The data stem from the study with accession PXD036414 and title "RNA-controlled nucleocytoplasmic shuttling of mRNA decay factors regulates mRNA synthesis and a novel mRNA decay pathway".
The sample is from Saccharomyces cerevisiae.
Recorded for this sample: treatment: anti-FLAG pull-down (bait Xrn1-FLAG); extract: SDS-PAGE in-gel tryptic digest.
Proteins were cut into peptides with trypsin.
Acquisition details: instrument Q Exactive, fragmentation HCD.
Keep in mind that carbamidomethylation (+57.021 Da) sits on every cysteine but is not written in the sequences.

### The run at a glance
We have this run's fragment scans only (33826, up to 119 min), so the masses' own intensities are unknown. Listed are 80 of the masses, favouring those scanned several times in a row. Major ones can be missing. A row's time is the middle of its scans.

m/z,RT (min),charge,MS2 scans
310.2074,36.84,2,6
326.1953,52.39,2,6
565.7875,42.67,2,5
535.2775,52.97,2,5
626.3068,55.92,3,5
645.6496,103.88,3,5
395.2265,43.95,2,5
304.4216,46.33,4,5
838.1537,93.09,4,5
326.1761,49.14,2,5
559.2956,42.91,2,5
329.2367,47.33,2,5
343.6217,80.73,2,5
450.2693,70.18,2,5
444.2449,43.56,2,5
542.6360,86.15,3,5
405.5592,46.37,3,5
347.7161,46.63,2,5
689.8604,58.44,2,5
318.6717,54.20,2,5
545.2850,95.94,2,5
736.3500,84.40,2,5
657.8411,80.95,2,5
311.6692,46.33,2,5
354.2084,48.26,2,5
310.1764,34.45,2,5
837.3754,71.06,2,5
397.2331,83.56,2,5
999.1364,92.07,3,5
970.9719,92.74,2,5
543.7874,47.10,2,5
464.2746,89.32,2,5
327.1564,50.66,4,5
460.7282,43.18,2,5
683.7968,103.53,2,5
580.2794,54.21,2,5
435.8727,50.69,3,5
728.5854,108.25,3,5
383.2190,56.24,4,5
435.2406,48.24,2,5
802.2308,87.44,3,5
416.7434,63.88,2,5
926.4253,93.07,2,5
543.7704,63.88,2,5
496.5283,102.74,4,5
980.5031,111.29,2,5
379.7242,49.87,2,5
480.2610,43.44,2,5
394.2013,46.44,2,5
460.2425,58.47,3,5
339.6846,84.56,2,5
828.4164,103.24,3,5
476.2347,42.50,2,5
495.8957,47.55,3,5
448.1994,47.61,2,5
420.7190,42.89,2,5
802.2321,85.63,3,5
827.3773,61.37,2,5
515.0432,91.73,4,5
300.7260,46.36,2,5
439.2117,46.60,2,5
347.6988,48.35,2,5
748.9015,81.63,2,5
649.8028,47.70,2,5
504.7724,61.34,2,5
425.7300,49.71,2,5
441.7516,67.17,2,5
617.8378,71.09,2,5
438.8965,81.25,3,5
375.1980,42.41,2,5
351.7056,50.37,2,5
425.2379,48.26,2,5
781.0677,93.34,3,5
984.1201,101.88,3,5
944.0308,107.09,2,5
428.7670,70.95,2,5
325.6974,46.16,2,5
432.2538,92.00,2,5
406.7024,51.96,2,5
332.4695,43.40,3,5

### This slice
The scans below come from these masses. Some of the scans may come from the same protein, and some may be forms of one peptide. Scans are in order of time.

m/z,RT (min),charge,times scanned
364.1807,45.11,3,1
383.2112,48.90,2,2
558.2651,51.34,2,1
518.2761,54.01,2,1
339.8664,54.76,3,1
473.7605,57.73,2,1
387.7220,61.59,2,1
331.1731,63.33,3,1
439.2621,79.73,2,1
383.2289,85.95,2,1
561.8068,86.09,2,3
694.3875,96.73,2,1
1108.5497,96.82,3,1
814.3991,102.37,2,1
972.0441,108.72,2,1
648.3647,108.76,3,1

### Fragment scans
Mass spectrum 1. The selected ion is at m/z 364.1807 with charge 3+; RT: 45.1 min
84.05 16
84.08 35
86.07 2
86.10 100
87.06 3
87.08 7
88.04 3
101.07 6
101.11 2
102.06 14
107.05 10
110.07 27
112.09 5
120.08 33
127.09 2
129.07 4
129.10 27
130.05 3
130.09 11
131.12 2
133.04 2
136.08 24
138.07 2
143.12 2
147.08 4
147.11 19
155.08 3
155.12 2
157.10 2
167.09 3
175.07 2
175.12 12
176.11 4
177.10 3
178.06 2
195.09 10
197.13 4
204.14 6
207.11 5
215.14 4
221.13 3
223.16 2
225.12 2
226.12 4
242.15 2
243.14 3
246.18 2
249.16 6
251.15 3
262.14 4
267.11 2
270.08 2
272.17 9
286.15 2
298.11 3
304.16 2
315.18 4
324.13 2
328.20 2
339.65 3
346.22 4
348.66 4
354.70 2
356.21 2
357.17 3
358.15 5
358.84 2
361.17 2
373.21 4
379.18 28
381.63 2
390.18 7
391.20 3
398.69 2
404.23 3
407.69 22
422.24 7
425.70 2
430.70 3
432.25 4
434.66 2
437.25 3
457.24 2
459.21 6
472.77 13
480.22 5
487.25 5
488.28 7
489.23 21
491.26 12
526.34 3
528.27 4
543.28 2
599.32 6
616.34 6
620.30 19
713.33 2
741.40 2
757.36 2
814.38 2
Candidate: LYGHESTQR - 99%
Peak identities: 84.05 is imm. E-H2O | 86.10 is imm. L/I | 101.07 is imm. Q | 102.06 is imm. E | 110.07 is imm. H | 112.09 is imm. R-NH3 | 136.08 is imm. Y | 175.12 is y1 | 249.16 is a2 | 286.15 is y2-NH3 | 324.13 is GHE internal | 358.15 is YGH internal | 379.18 is y6²⁺ | 398.69 is y7-H2O²⁺ | 404.23 is y3 | 407.69 is y7²⁺ | 480.22 is y8-H2O²⁺ | 489.23 is y8²⁺ | 491.26 is y4 | 620.30 is y5 | 757.36 is y6 | 814.38 is y7

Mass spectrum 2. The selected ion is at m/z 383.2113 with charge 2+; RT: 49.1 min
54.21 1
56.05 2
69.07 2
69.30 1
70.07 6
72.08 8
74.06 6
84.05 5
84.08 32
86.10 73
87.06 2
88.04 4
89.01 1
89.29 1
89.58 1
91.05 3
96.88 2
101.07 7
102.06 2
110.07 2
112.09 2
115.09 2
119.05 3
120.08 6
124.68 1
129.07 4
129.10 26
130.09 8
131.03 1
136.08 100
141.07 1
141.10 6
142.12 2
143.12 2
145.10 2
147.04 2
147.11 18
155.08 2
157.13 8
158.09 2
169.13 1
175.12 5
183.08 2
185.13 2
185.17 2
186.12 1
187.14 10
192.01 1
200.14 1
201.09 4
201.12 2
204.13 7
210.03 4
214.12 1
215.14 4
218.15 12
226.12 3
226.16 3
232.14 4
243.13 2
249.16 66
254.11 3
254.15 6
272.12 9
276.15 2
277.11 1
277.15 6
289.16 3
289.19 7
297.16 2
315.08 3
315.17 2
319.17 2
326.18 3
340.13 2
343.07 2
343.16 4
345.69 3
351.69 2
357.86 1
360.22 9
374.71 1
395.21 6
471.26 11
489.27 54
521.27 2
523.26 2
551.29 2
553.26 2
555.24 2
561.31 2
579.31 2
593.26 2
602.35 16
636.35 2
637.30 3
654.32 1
Candidate: YIEAAAK - 99%
Peak identities: 84.05 is imm. E-H2O | 84.08 is imm. K-NH3 | 86.10 is imm. L/I | 102.06 is imm. E | 129.10 is y1-H2O | 130.09 is y1-NH3 | 136.08 is imm. Y | 147.11 is y1 | 183.08 is EA-H2O internal | 200.14 is y2-H2O | 201.09 is EA internal | 201.12 is y2-NH3 | 214.12 is AAA internal | 215.14 is IE-CO internal | 218.15 is y2 | 243.13 is IE internal | 249.16 is a2 | 254.11 is EAA-H2O internal | 272.12 is EAA internal | 277.15 is b2 | 289.19 is y3 | 343.16 is EAAA internal | 360.22 is y4 | 471.26 is y5-H2O | 489.27 is y5 | 602.35 is y6

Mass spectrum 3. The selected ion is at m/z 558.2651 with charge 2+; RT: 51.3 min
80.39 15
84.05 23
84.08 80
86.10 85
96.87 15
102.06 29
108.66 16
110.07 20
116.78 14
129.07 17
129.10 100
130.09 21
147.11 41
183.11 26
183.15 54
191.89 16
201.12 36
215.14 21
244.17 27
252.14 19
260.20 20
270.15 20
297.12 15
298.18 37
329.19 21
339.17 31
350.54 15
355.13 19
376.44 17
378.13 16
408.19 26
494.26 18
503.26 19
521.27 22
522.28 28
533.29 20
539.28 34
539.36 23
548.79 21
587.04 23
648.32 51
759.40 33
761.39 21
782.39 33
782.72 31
Candidate: [-17.0265]-QNEIDEKEK - 98%
Peak identities: 84.05 is a1 | 84.08 is imm. K-NH3 | 86.10 is imm. L/I | 102.06 is imm. E | 129.10 is y1-H2O | 130.09 is y1-NH3 | 147.11 is y1 | 355.13 is b3 | 533.29 is y4 | 648.32 is y5 | 761.39 is y6

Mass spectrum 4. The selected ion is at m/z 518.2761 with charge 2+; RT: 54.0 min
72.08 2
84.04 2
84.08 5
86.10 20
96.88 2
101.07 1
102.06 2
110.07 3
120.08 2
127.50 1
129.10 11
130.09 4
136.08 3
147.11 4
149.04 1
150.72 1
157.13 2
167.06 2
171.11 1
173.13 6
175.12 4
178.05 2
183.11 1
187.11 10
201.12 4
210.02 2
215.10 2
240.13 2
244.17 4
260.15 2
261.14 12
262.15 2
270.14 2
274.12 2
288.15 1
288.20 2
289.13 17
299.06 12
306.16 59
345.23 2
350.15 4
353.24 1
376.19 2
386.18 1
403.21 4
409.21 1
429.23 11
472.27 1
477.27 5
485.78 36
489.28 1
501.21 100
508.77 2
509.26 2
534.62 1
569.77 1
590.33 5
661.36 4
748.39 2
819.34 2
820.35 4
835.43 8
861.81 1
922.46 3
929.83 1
Candidate: ISKTTENSR - 90%
Peak identities: 84.04 is imm. E-H2O | 84.08 is imm. K-NH3 | 86.10 is imm. L/I | 102.06 is imm. E | 173.13 is a2 | 175.12 is y1 | 183.11 is b2-H2O | 201.12 is b2 | 262.15 is y2 | 376.19 is y3 | 409.21 is y7-H2O²⁺ | 835.43 is y7 | 922.46 is y8

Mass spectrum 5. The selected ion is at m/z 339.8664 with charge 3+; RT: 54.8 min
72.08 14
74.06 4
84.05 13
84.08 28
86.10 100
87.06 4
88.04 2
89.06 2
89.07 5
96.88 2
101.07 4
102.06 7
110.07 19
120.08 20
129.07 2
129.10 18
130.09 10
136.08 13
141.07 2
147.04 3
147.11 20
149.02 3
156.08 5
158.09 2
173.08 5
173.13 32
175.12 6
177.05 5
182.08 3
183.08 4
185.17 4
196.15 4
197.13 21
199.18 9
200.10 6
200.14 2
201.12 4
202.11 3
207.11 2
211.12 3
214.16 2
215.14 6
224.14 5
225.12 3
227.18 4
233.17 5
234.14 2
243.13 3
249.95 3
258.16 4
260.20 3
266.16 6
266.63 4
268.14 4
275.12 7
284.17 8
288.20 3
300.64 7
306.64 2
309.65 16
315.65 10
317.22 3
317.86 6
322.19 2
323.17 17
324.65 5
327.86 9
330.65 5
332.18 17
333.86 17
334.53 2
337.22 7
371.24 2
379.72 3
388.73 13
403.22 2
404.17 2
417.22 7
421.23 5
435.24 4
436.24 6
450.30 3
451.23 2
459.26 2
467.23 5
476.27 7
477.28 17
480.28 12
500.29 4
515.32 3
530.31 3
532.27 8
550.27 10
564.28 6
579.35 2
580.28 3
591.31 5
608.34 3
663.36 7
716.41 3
Candidate: QLLLEHHK - 99%
Peak identities: 74.06 is y1²⁺ | 84.05 is imm. E-H2O | 84.08 is imm. K-NH3 | 86.10 is imm. L/I | 101.07 is a1 | 102.06 is imm. E | 110.07 is imm. H | 129.10 is y1-H2O | 130.09 is y1-NH3 | 147.11 is y1 | 211.12 is y3²⁺ | 214.16 is a2 | 224.14 is b2-H2O | 225.12 is b2-NH3 | 266.16 is y2-H2O | 266.63 is y4-H2O²⁺ | 284.17 is y2 | 332.18 is y5²⁺ | 333.86 is precursor-H2O³⁺ | 337.22 is b3-H2O | 379.72 is y6-H2O²⁺ | 388.73 is y6²⁺ | 403.22 is y3-H2O | 404.17 is EHH internal | 421.23 is y3 | 436.24 is b7²⁺ | 550.27 is y4 | 579.35 is b5-H2O | 663.36 is y5 | 716.41 is b6-H2O

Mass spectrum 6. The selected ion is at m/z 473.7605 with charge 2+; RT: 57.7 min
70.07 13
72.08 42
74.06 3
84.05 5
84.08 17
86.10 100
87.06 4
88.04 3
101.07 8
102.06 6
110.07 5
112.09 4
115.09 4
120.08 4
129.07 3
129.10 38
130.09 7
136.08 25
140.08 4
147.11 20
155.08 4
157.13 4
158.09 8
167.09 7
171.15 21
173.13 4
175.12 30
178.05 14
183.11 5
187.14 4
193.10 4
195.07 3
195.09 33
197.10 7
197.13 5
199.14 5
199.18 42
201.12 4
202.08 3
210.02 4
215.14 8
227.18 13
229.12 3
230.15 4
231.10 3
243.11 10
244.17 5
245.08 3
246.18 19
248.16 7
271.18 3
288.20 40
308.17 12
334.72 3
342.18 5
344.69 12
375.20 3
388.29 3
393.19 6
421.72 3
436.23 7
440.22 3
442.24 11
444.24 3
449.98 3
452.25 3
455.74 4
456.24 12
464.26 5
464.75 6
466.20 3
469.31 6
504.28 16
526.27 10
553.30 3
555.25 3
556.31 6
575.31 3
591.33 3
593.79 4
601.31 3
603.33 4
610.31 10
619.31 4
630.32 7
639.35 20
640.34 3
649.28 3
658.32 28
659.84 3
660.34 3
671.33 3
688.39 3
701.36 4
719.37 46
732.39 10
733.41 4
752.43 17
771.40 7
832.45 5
Candidate: GHIITSYR - 35%; or GRLDSELR as its M+1 isotope - 30%; or another sequence or form - 35%
The evidence is split between these peptides.
Peak identities for the first candidate: 74.06 is imm. T | 86.10 is imm. L/I | 110.07 is imm. H | 112.09 is imm. R-NH3 | 136.08 is imm. Y | 158.09 is y1-NH3 | 167.09 is a2 | 175.12 is y1 | 195.09 is b2 | 308.17 is b3 | 464.75 is precursor-H2O²⁺ | 526.27 is y4 | 591.33 is b6-H2O | 639.35 is y5 | 752.43 is y6

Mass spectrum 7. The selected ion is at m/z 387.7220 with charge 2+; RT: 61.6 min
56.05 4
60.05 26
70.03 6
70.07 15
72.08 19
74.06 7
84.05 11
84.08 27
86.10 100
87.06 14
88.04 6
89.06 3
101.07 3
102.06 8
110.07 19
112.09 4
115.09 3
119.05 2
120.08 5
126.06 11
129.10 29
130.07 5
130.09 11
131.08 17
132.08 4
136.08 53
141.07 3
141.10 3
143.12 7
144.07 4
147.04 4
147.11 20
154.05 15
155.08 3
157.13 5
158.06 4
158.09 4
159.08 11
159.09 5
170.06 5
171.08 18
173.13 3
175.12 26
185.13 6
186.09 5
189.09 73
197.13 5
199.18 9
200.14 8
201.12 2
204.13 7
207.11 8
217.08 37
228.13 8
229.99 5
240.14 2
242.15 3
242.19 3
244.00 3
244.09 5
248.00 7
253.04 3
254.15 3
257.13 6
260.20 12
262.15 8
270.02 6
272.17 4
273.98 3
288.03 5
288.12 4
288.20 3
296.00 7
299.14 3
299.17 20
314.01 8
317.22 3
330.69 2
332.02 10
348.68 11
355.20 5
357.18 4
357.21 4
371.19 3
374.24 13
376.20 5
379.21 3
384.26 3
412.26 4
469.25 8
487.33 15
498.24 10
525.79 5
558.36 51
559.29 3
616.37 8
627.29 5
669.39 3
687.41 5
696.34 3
Candidate: SEALNLK - 99%
Peak identities: 60.05 is a1 | 84.05 is imm. E-H2O | 84.08 is imm. K-NH3 | 86.10 is imm. L/I | 87.06 is imm. N | 102.06 is imm. E | 129.10 is y1-H2O | 130.09 is y1-NH3 | 147.11 is y1 | 189.09 is a2 | 217.08 is b2 | 242.19 is y2-H2O | 260.20 is y2 | 288.12 is b3 | 299.17 is ALN internal | 357.21 is y3-NH3 | 374.24 is y3 | 379.21 is precursor-NH3²⁺ | 412.26 is ALNL internal | 487.33 is y4 | 558.36 is y5 | 669.39 is y6-H2O | 687.41 is y6

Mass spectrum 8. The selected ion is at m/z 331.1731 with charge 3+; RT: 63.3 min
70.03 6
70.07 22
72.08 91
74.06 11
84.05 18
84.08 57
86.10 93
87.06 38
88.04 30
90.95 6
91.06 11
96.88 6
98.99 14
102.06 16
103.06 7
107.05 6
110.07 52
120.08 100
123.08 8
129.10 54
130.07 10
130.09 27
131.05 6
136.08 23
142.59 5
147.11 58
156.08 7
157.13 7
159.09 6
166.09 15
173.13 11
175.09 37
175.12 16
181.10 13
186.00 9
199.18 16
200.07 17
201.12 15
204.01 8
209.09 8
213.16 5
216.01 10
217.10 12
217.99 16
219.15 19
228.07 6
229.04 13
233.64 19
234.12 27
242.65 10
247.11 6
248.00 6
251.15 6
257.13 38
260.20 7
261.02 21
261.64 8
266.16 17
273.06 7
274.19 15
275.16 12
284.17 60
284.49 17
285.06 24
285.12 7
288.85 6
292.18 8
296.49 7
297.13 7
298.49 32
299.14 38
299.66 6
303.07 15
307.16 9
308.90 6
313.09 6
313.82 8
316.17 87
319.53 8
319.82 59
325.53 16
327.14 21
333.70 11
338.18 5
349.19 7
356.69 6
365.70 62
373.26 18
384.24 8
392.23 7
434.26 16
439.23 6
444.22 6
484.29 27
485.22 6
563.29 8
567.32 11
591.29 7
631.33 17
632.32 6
Candidate: NFVM[+15.9949]SIHK - 99%
Peak identities: 72.08 is imm. V | 74.06 is y1²⁺ | 84.08 is imm. K-NH3 | 86.10 is imm. L/I | 87.06 is a1 | 110.07 is imm. H | 120.08 is imm. F | 129.10 is y1-H2O | 130.09 is y1-NH3 | 142.59 is y2²⁺ | 147.11 is y1 | 173.13 is SI-CO internal | 201.12 is SI internal | 233.64 is y4-H2O²⁺ | 234.12 is a2 | 242.65 is y4²⁺ | 247.11 is VM[+15.9949] internal | 251.15 is IH internal | 266.16 is y2-H2O | 284.17 is y2 | 307.16 is y5-H2O²⁺ | 316.17 is y5²⁺ | 333.70 is y6-CH4SO²⁺ | 338.18 is SIH internal | 356.69 is y6-H2O²⁺ | 365.70 is y6²⁺ | 439.23 is y7²⁺ | 444.22 is b4-CH4SO | 484.29 is y4 | 485.22 is M[+15.9949]SIH internal | 567.32 is y5-CH4SO | 631.33 is y5

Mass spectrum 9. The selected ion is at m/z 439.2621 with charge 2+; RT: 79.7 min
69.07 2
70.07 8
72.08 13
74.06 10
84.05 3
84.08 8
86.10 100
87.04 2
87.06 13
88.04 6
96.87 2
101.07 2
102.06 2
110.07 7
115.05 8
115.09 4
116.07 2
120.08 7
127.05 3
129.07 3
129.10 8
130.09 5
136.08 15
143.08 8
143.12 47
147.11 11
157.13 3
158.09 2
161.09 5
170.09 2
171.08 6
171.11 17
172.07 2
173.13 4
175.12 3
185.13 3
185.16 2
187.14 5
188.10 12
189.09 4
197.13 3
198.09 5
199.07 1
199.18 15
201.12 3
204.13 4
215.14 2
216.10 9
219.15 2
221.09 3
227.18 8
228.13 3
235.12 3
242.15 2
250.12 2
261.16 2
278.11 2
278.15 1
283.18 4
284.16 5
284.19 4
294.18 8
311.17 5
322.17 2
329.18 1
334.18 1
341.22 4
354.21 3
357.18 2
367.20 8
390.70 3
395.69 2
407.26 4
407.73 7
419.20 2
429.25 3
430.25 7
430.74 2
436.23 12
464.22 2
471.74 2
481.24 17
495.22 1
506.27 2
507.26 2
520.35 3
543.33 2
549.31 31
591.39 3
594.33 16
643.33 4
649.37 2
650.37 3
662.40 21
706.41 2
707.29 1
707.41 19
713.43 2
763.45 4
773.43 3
Candidate: GLLINYGK - 99%
Peak identities: 84.08 is imm. K-NH3 | 86.10 is imm. L/I | 87.06 is imm. N | 129.10 is y1-H2O | 130.09 is y1-NH3 | 136.08 is imm. Y | 143.12 is a2 | 147.11 is y1 | 171.11 is b2 | 199.18 is LL-CO internal | 204.13 is y2 | 221.09 is YG internal | 227.18 is LL internal | 228.13 is IN internal | 250.12 is NY-CO internal | 278.11 is NY internal | 284.19 is b3 | 341.22 is LIN internal | 354.21 is y6²⁺ | 367.20 is y3 | 464.22 is y4-NH3 | 481.24 is y4 | 594.33 is y5 | 707.41 is y6

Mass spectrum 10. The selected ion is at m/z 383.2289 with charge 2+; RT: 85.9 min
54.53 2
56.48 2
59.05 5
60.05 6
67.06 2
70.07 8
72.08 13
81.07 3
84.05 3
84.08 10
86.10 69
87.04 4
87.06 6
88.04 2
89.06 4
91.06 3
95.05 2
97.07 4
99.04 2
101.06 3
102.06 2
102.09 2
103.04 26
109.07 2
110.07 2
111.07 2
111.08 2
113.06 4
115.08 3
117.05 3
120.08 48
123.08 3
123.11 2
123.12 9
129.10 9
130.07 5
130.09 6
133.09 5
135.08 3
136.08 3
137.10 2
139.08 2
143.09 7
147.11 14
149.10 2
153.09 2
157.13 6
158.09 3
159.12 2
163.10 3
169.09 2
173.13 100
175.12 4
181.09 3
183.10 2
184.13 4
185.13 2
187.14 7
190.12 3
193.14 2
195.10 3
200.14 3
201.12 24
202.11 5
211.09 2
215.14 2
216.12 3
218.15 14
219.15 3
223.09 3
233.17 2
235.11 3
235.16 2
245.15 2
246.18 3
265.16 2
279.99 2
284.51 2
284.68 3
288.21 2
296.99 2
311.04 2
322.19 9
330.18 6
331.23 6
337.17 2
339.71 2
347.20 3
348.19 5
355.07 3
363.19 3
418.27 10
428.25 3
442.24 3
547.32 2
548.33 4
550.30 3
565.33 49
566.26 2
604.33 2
Candidate: SLFSLAK - 99%
Peak identities: 60.05 is a1 | 84.08 is imm. K-NH3 | 86.10 is imm. L/I | 120.08 is imm. F | 129.10 is y1-H2O | 130.09 is y1-NH3 | 147.11 is y1 | 157.13 is LA-CO internal | 173.13 is a2 | 185.13 is LA internal | 200.14 is y2-H2O | 201.12 is b2 | 218.15 is y2 | 235.11 is FS internal | 330.18 is b3-H2O | 331.23 is y3 | 339.71 is y6²⁺ | 348.19 is b3 | 418.27 is y4 | 547.32 is y5-H2O | 565.33 is y5

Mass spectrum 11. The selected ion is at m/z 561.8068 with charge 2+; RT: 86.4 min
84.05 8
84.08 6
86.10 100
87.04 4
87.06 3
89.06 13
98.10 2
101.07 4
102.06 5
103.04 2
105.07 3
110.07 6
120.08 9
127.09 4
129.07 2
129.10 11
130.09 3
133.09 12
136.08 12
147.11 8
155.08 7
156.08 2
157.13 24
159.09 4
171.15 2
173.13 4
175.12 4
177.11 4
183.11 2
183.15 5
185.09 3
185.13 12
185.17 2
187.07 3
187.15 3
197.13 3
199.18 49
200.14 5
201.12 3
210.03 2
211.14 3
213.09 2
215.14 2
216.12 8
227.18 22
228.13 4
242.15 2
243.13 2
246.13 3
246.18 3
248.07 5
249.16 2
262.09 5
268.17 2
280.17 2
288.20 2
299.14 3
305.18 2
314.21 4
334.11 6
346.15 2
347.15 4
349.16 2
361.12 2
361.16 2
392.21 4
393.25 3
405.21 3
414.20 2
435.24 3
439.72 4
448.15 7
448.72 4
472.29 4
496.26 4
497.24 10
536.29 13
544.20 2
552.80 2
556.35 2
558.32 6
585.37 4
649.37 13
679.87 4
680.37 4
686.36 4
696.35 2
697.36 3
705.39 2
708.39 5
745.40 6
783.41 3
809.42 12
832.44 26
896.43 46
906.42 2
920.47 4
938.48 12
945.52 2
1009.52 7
Candidate: ILSCLTM[+15.9949]LR - 99%
Peak identities: 86.10 is imm. L/I | 173.13 is LS-CO internal | 175.12 is y1 | 183.11 is LS-H2O internal | 187.15 is LT-CO internal | 197.13 is LT-H2O internal | 199.18 is a2 | 201.12 is LS internal | 215.14 is LT internal | 227.18 is b2 | 248.07 is SC internal | 288.20 is y2 | 314.21 is b3 | 405.21 is y6²⁺ | 435.24 is y3 | 439.72 is y7-H2O²⁺ | 448.72 is y7²⁺ | 472.29 is y4-CH4SO | 496.26 is y8-H2O²⁺ | 536.29 is y4 | 552.80 is precursor-H2O²⁺ | 585.37 is y5-CH4SO | 649.37 is y5 | 745.40 is y6-CH4SO | 832.44 is y7-CH4SO | 896.43 is y7 | 945.52 is y8-CH4SO | 1009.52 is y8

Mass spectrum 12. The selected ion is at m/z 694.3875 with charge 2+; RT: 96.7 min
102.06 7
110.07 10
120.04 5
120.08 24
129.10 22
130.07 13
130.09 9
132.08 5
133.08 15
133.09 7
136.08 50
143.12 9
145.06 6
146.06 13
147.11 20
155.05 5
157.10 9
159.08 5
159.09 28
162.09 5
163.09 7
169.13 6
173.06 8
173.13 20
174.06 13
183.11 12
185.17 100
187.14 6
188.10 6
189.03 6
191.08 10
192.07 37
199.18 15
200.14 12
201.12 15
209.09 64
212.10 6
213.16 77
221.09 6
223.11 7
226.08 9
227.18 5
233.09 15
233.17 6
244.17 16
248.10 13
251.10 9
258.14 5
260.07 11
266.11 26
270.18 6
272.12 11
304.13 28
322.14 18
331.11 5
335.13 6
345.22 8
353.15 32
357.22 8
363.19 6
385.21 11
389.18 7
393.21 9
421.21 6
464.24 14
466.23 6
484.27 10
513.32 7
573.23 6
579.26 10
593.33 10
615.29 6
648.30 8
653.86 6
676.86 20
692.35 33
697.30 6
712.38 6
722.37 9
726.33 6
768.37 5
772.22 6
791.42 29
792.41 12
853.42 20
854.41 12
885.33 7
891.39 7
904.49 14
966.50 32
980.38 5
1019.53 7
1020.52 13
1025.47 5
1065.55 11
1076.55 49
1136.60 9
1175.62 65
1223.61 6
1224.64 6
Candidate: LVVGDLVIDTSEK - 99%
Peak identities: 102.06 is imm. E | 129.10 is y1-H2O | 130.09 is y1-NH3 | 147.11 is y1 | 185.17 is a2 | 213.16 is b2 | 258.14 is y2-H2O | 272.12 is VGD internal | 363.19 is y3 | 385.21 is VGDL internal | 464.24 is y4 | 484.27 is b5 | 692.35 is y6 | 791.42 is y7 | 904.49 is y8 | 1019.53 is y9 | 1076.55 is y10 | 1175.62 is y11

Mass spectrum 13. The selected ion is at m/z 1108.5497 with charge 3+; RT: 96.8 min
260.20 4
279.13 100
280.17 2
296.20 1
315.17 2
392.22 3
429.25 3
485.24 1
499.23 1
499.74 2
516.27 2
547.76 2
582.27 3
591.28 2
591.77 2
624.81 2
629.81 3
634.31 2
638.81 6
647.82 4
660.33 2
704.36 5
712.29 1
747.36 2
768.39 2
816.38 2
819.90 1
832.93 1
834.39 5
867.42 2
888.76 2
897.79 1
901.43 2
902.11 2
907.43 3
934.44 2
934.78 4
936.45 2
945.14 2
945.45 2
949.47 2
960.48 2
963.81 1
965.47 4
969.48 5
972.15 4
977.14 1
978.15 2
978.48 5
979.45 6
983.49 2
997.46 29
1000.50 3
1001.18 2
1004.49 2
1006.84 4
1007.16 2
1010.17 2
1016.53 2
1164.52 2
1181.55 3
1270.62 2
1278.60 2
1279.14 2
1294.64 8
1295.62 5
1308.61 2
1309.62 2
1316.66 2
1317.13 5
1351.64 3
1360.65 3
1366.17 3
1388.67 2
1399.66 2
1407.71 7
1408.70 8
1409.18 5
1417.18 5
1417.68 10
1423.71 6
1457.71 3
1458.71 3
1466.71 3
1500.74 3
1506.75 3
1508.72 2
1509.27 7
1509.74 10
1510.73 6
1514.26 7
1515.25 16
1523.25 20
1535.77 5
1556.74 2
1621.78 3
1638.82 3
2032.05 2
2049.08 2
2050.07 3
Candidate: no peptide assigned

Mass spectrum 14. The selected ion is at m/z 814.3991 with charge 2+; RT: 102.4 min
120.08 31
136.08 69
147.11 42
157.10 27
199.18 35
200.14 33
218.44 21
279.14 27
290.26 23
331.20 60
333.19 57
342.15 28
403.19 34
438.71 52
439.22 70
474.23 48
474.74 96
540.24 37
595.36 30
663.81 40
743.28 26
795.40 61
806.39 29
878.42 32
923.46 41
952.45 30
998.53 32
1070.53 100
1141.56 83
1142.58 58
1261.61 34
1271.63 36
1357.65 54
Candidate: VGNSEAFQSFDIWK - 90%
Peak identities: 120.08 is imm. F | 147.11 is y1 | 157.10 is b2 | 333.19 is y2 | 540.24 is b6-H2O | 795.40 is y6 | 923.46 is y7 | 1070.53 is y8 | 1141.56 is y9 | 1357.65 is y11

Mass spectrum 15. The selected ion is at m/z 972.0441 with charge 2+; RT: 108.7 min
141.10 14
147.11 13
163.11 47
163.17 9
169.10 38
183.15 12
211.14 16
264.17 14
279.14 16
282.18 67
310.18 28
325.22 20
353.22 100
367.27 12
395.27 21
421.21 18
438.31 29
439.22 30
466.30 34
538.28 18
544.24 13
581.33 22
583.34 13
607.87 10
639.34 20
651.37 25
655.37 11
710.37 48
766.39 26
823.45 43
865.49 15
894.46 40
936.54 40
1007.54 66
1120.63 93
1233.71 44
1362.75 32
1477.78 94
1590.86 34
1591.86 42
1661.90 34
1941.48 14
Candidate: APLAIDEILLQDLVEYK - 99%
Peak identities: 141.10 is a2 | 147.11 is y1 | 169.10 is b2 | 183.15 is PL-CO internal | 211.14 is PL internal | 264.17 is b3-H2O | 282.18 is b3 | 310.18 is y2 | 325.22 is a4 | 353.22 is b4 | 395.27 is PLAI internal | 421.21 is y3-H2O | 438.31 is a5 | 439.22 is y3 | 466.30 is b5 | 538.28 is y4 | 581.33 is b6 | 651.37 is y5 | 710.37 is b7 | 766.39 is y6 | 823.45 is b8 | 894.46 is y7 | 936.54 is b9 | 1007.54 is y8 | 1120.63 is y9 | 1233.71 is y10 | 1362.75 is y11 | 1477.78 is y12 | 1590.86 is y13 | 1591.86 is y13+i | 1661.90 is y14

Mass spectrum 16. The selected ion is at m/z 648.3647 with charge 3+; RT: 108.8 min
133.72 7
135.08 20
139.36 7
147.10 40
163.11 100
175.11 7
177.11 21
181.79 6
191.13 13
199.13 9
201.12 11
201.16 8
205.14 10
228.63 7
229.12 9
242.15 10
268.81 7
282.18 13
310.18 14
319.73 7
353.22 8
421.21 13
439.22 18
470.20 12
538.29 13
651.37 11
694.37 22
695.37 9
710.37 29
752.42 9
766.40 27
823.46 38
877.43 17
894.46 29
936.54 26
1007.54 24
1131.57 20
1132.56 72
Same neutral mass as scan 15, at another charge and at about the same time. Shared peaks include scan 15's b9, y2, y3, y4, y5, y6, y7 and y8.
Candidate: APLAIDEILLQDLVEYK - 99%
Peak identities: 282.18 is b3 | 310.18 is y2 | 353.22 is b4 | 421.21 is y3-H2O | 439.22 is y3 | 538.29 is y4 | 651.37 is y5 | 710.37 is b7 | 766.40 is y6 | 823.46 is b8 | 877.43 is y7-NH3 | 894.46 is y7 | 936.54 is b9 | 1007.54 is y8

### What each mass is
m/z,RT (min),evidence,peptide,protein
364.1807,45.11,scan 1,LYGHESTQR,UTP18
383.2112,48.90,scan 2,YIEAAAK,CHC1
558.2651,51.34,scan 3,[-17.0265]-QNEIDEKEK,NAB6
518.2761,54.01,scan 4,ISKTTENSR,NAB6
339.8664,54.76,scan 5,QLLLEHHK,SDA1
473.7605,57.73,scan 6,GHIITSYR (only a guess),"SNU56, if the peptide is right"
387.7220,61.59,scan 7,SEALNLK,NAB6
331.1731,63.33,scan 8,NFVM[+15.9949]SIHK,SDA1
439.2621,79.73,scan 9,GLLINYGK,NAB6
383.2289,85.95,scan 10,SLFSLAK,MSC7
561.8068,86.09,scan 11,ILSCLTM[+15.9949]LR,SDA1
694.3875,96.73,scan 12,LVVGDLVIDTSEK,PUS7
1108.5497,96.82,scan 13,not assigned,-
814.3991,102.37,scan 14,VGNSEAFQSFDIWK,SNU56
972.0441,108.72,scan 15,APLAIDEILLQDLVEYK,SDA1
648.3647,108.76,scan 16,APLAIDEILLQDLVEYK,SDA1

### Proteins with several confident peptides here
- Scans 3, 4, 7 and 9: 4 peptides of RNA-binding protein NAB6 (NAB6, Q03735). These scans cover residues 294-300, 565-573, 848-855 and 895-903 of its 1134 residues.
- Scans 5, 8, 11, 15 and 16: 4 peptides of Protein SDA1 (SDA1, P53313). These scans cover residues 114-121, 131-139, 455-471 and 730-737 of its 767 residues.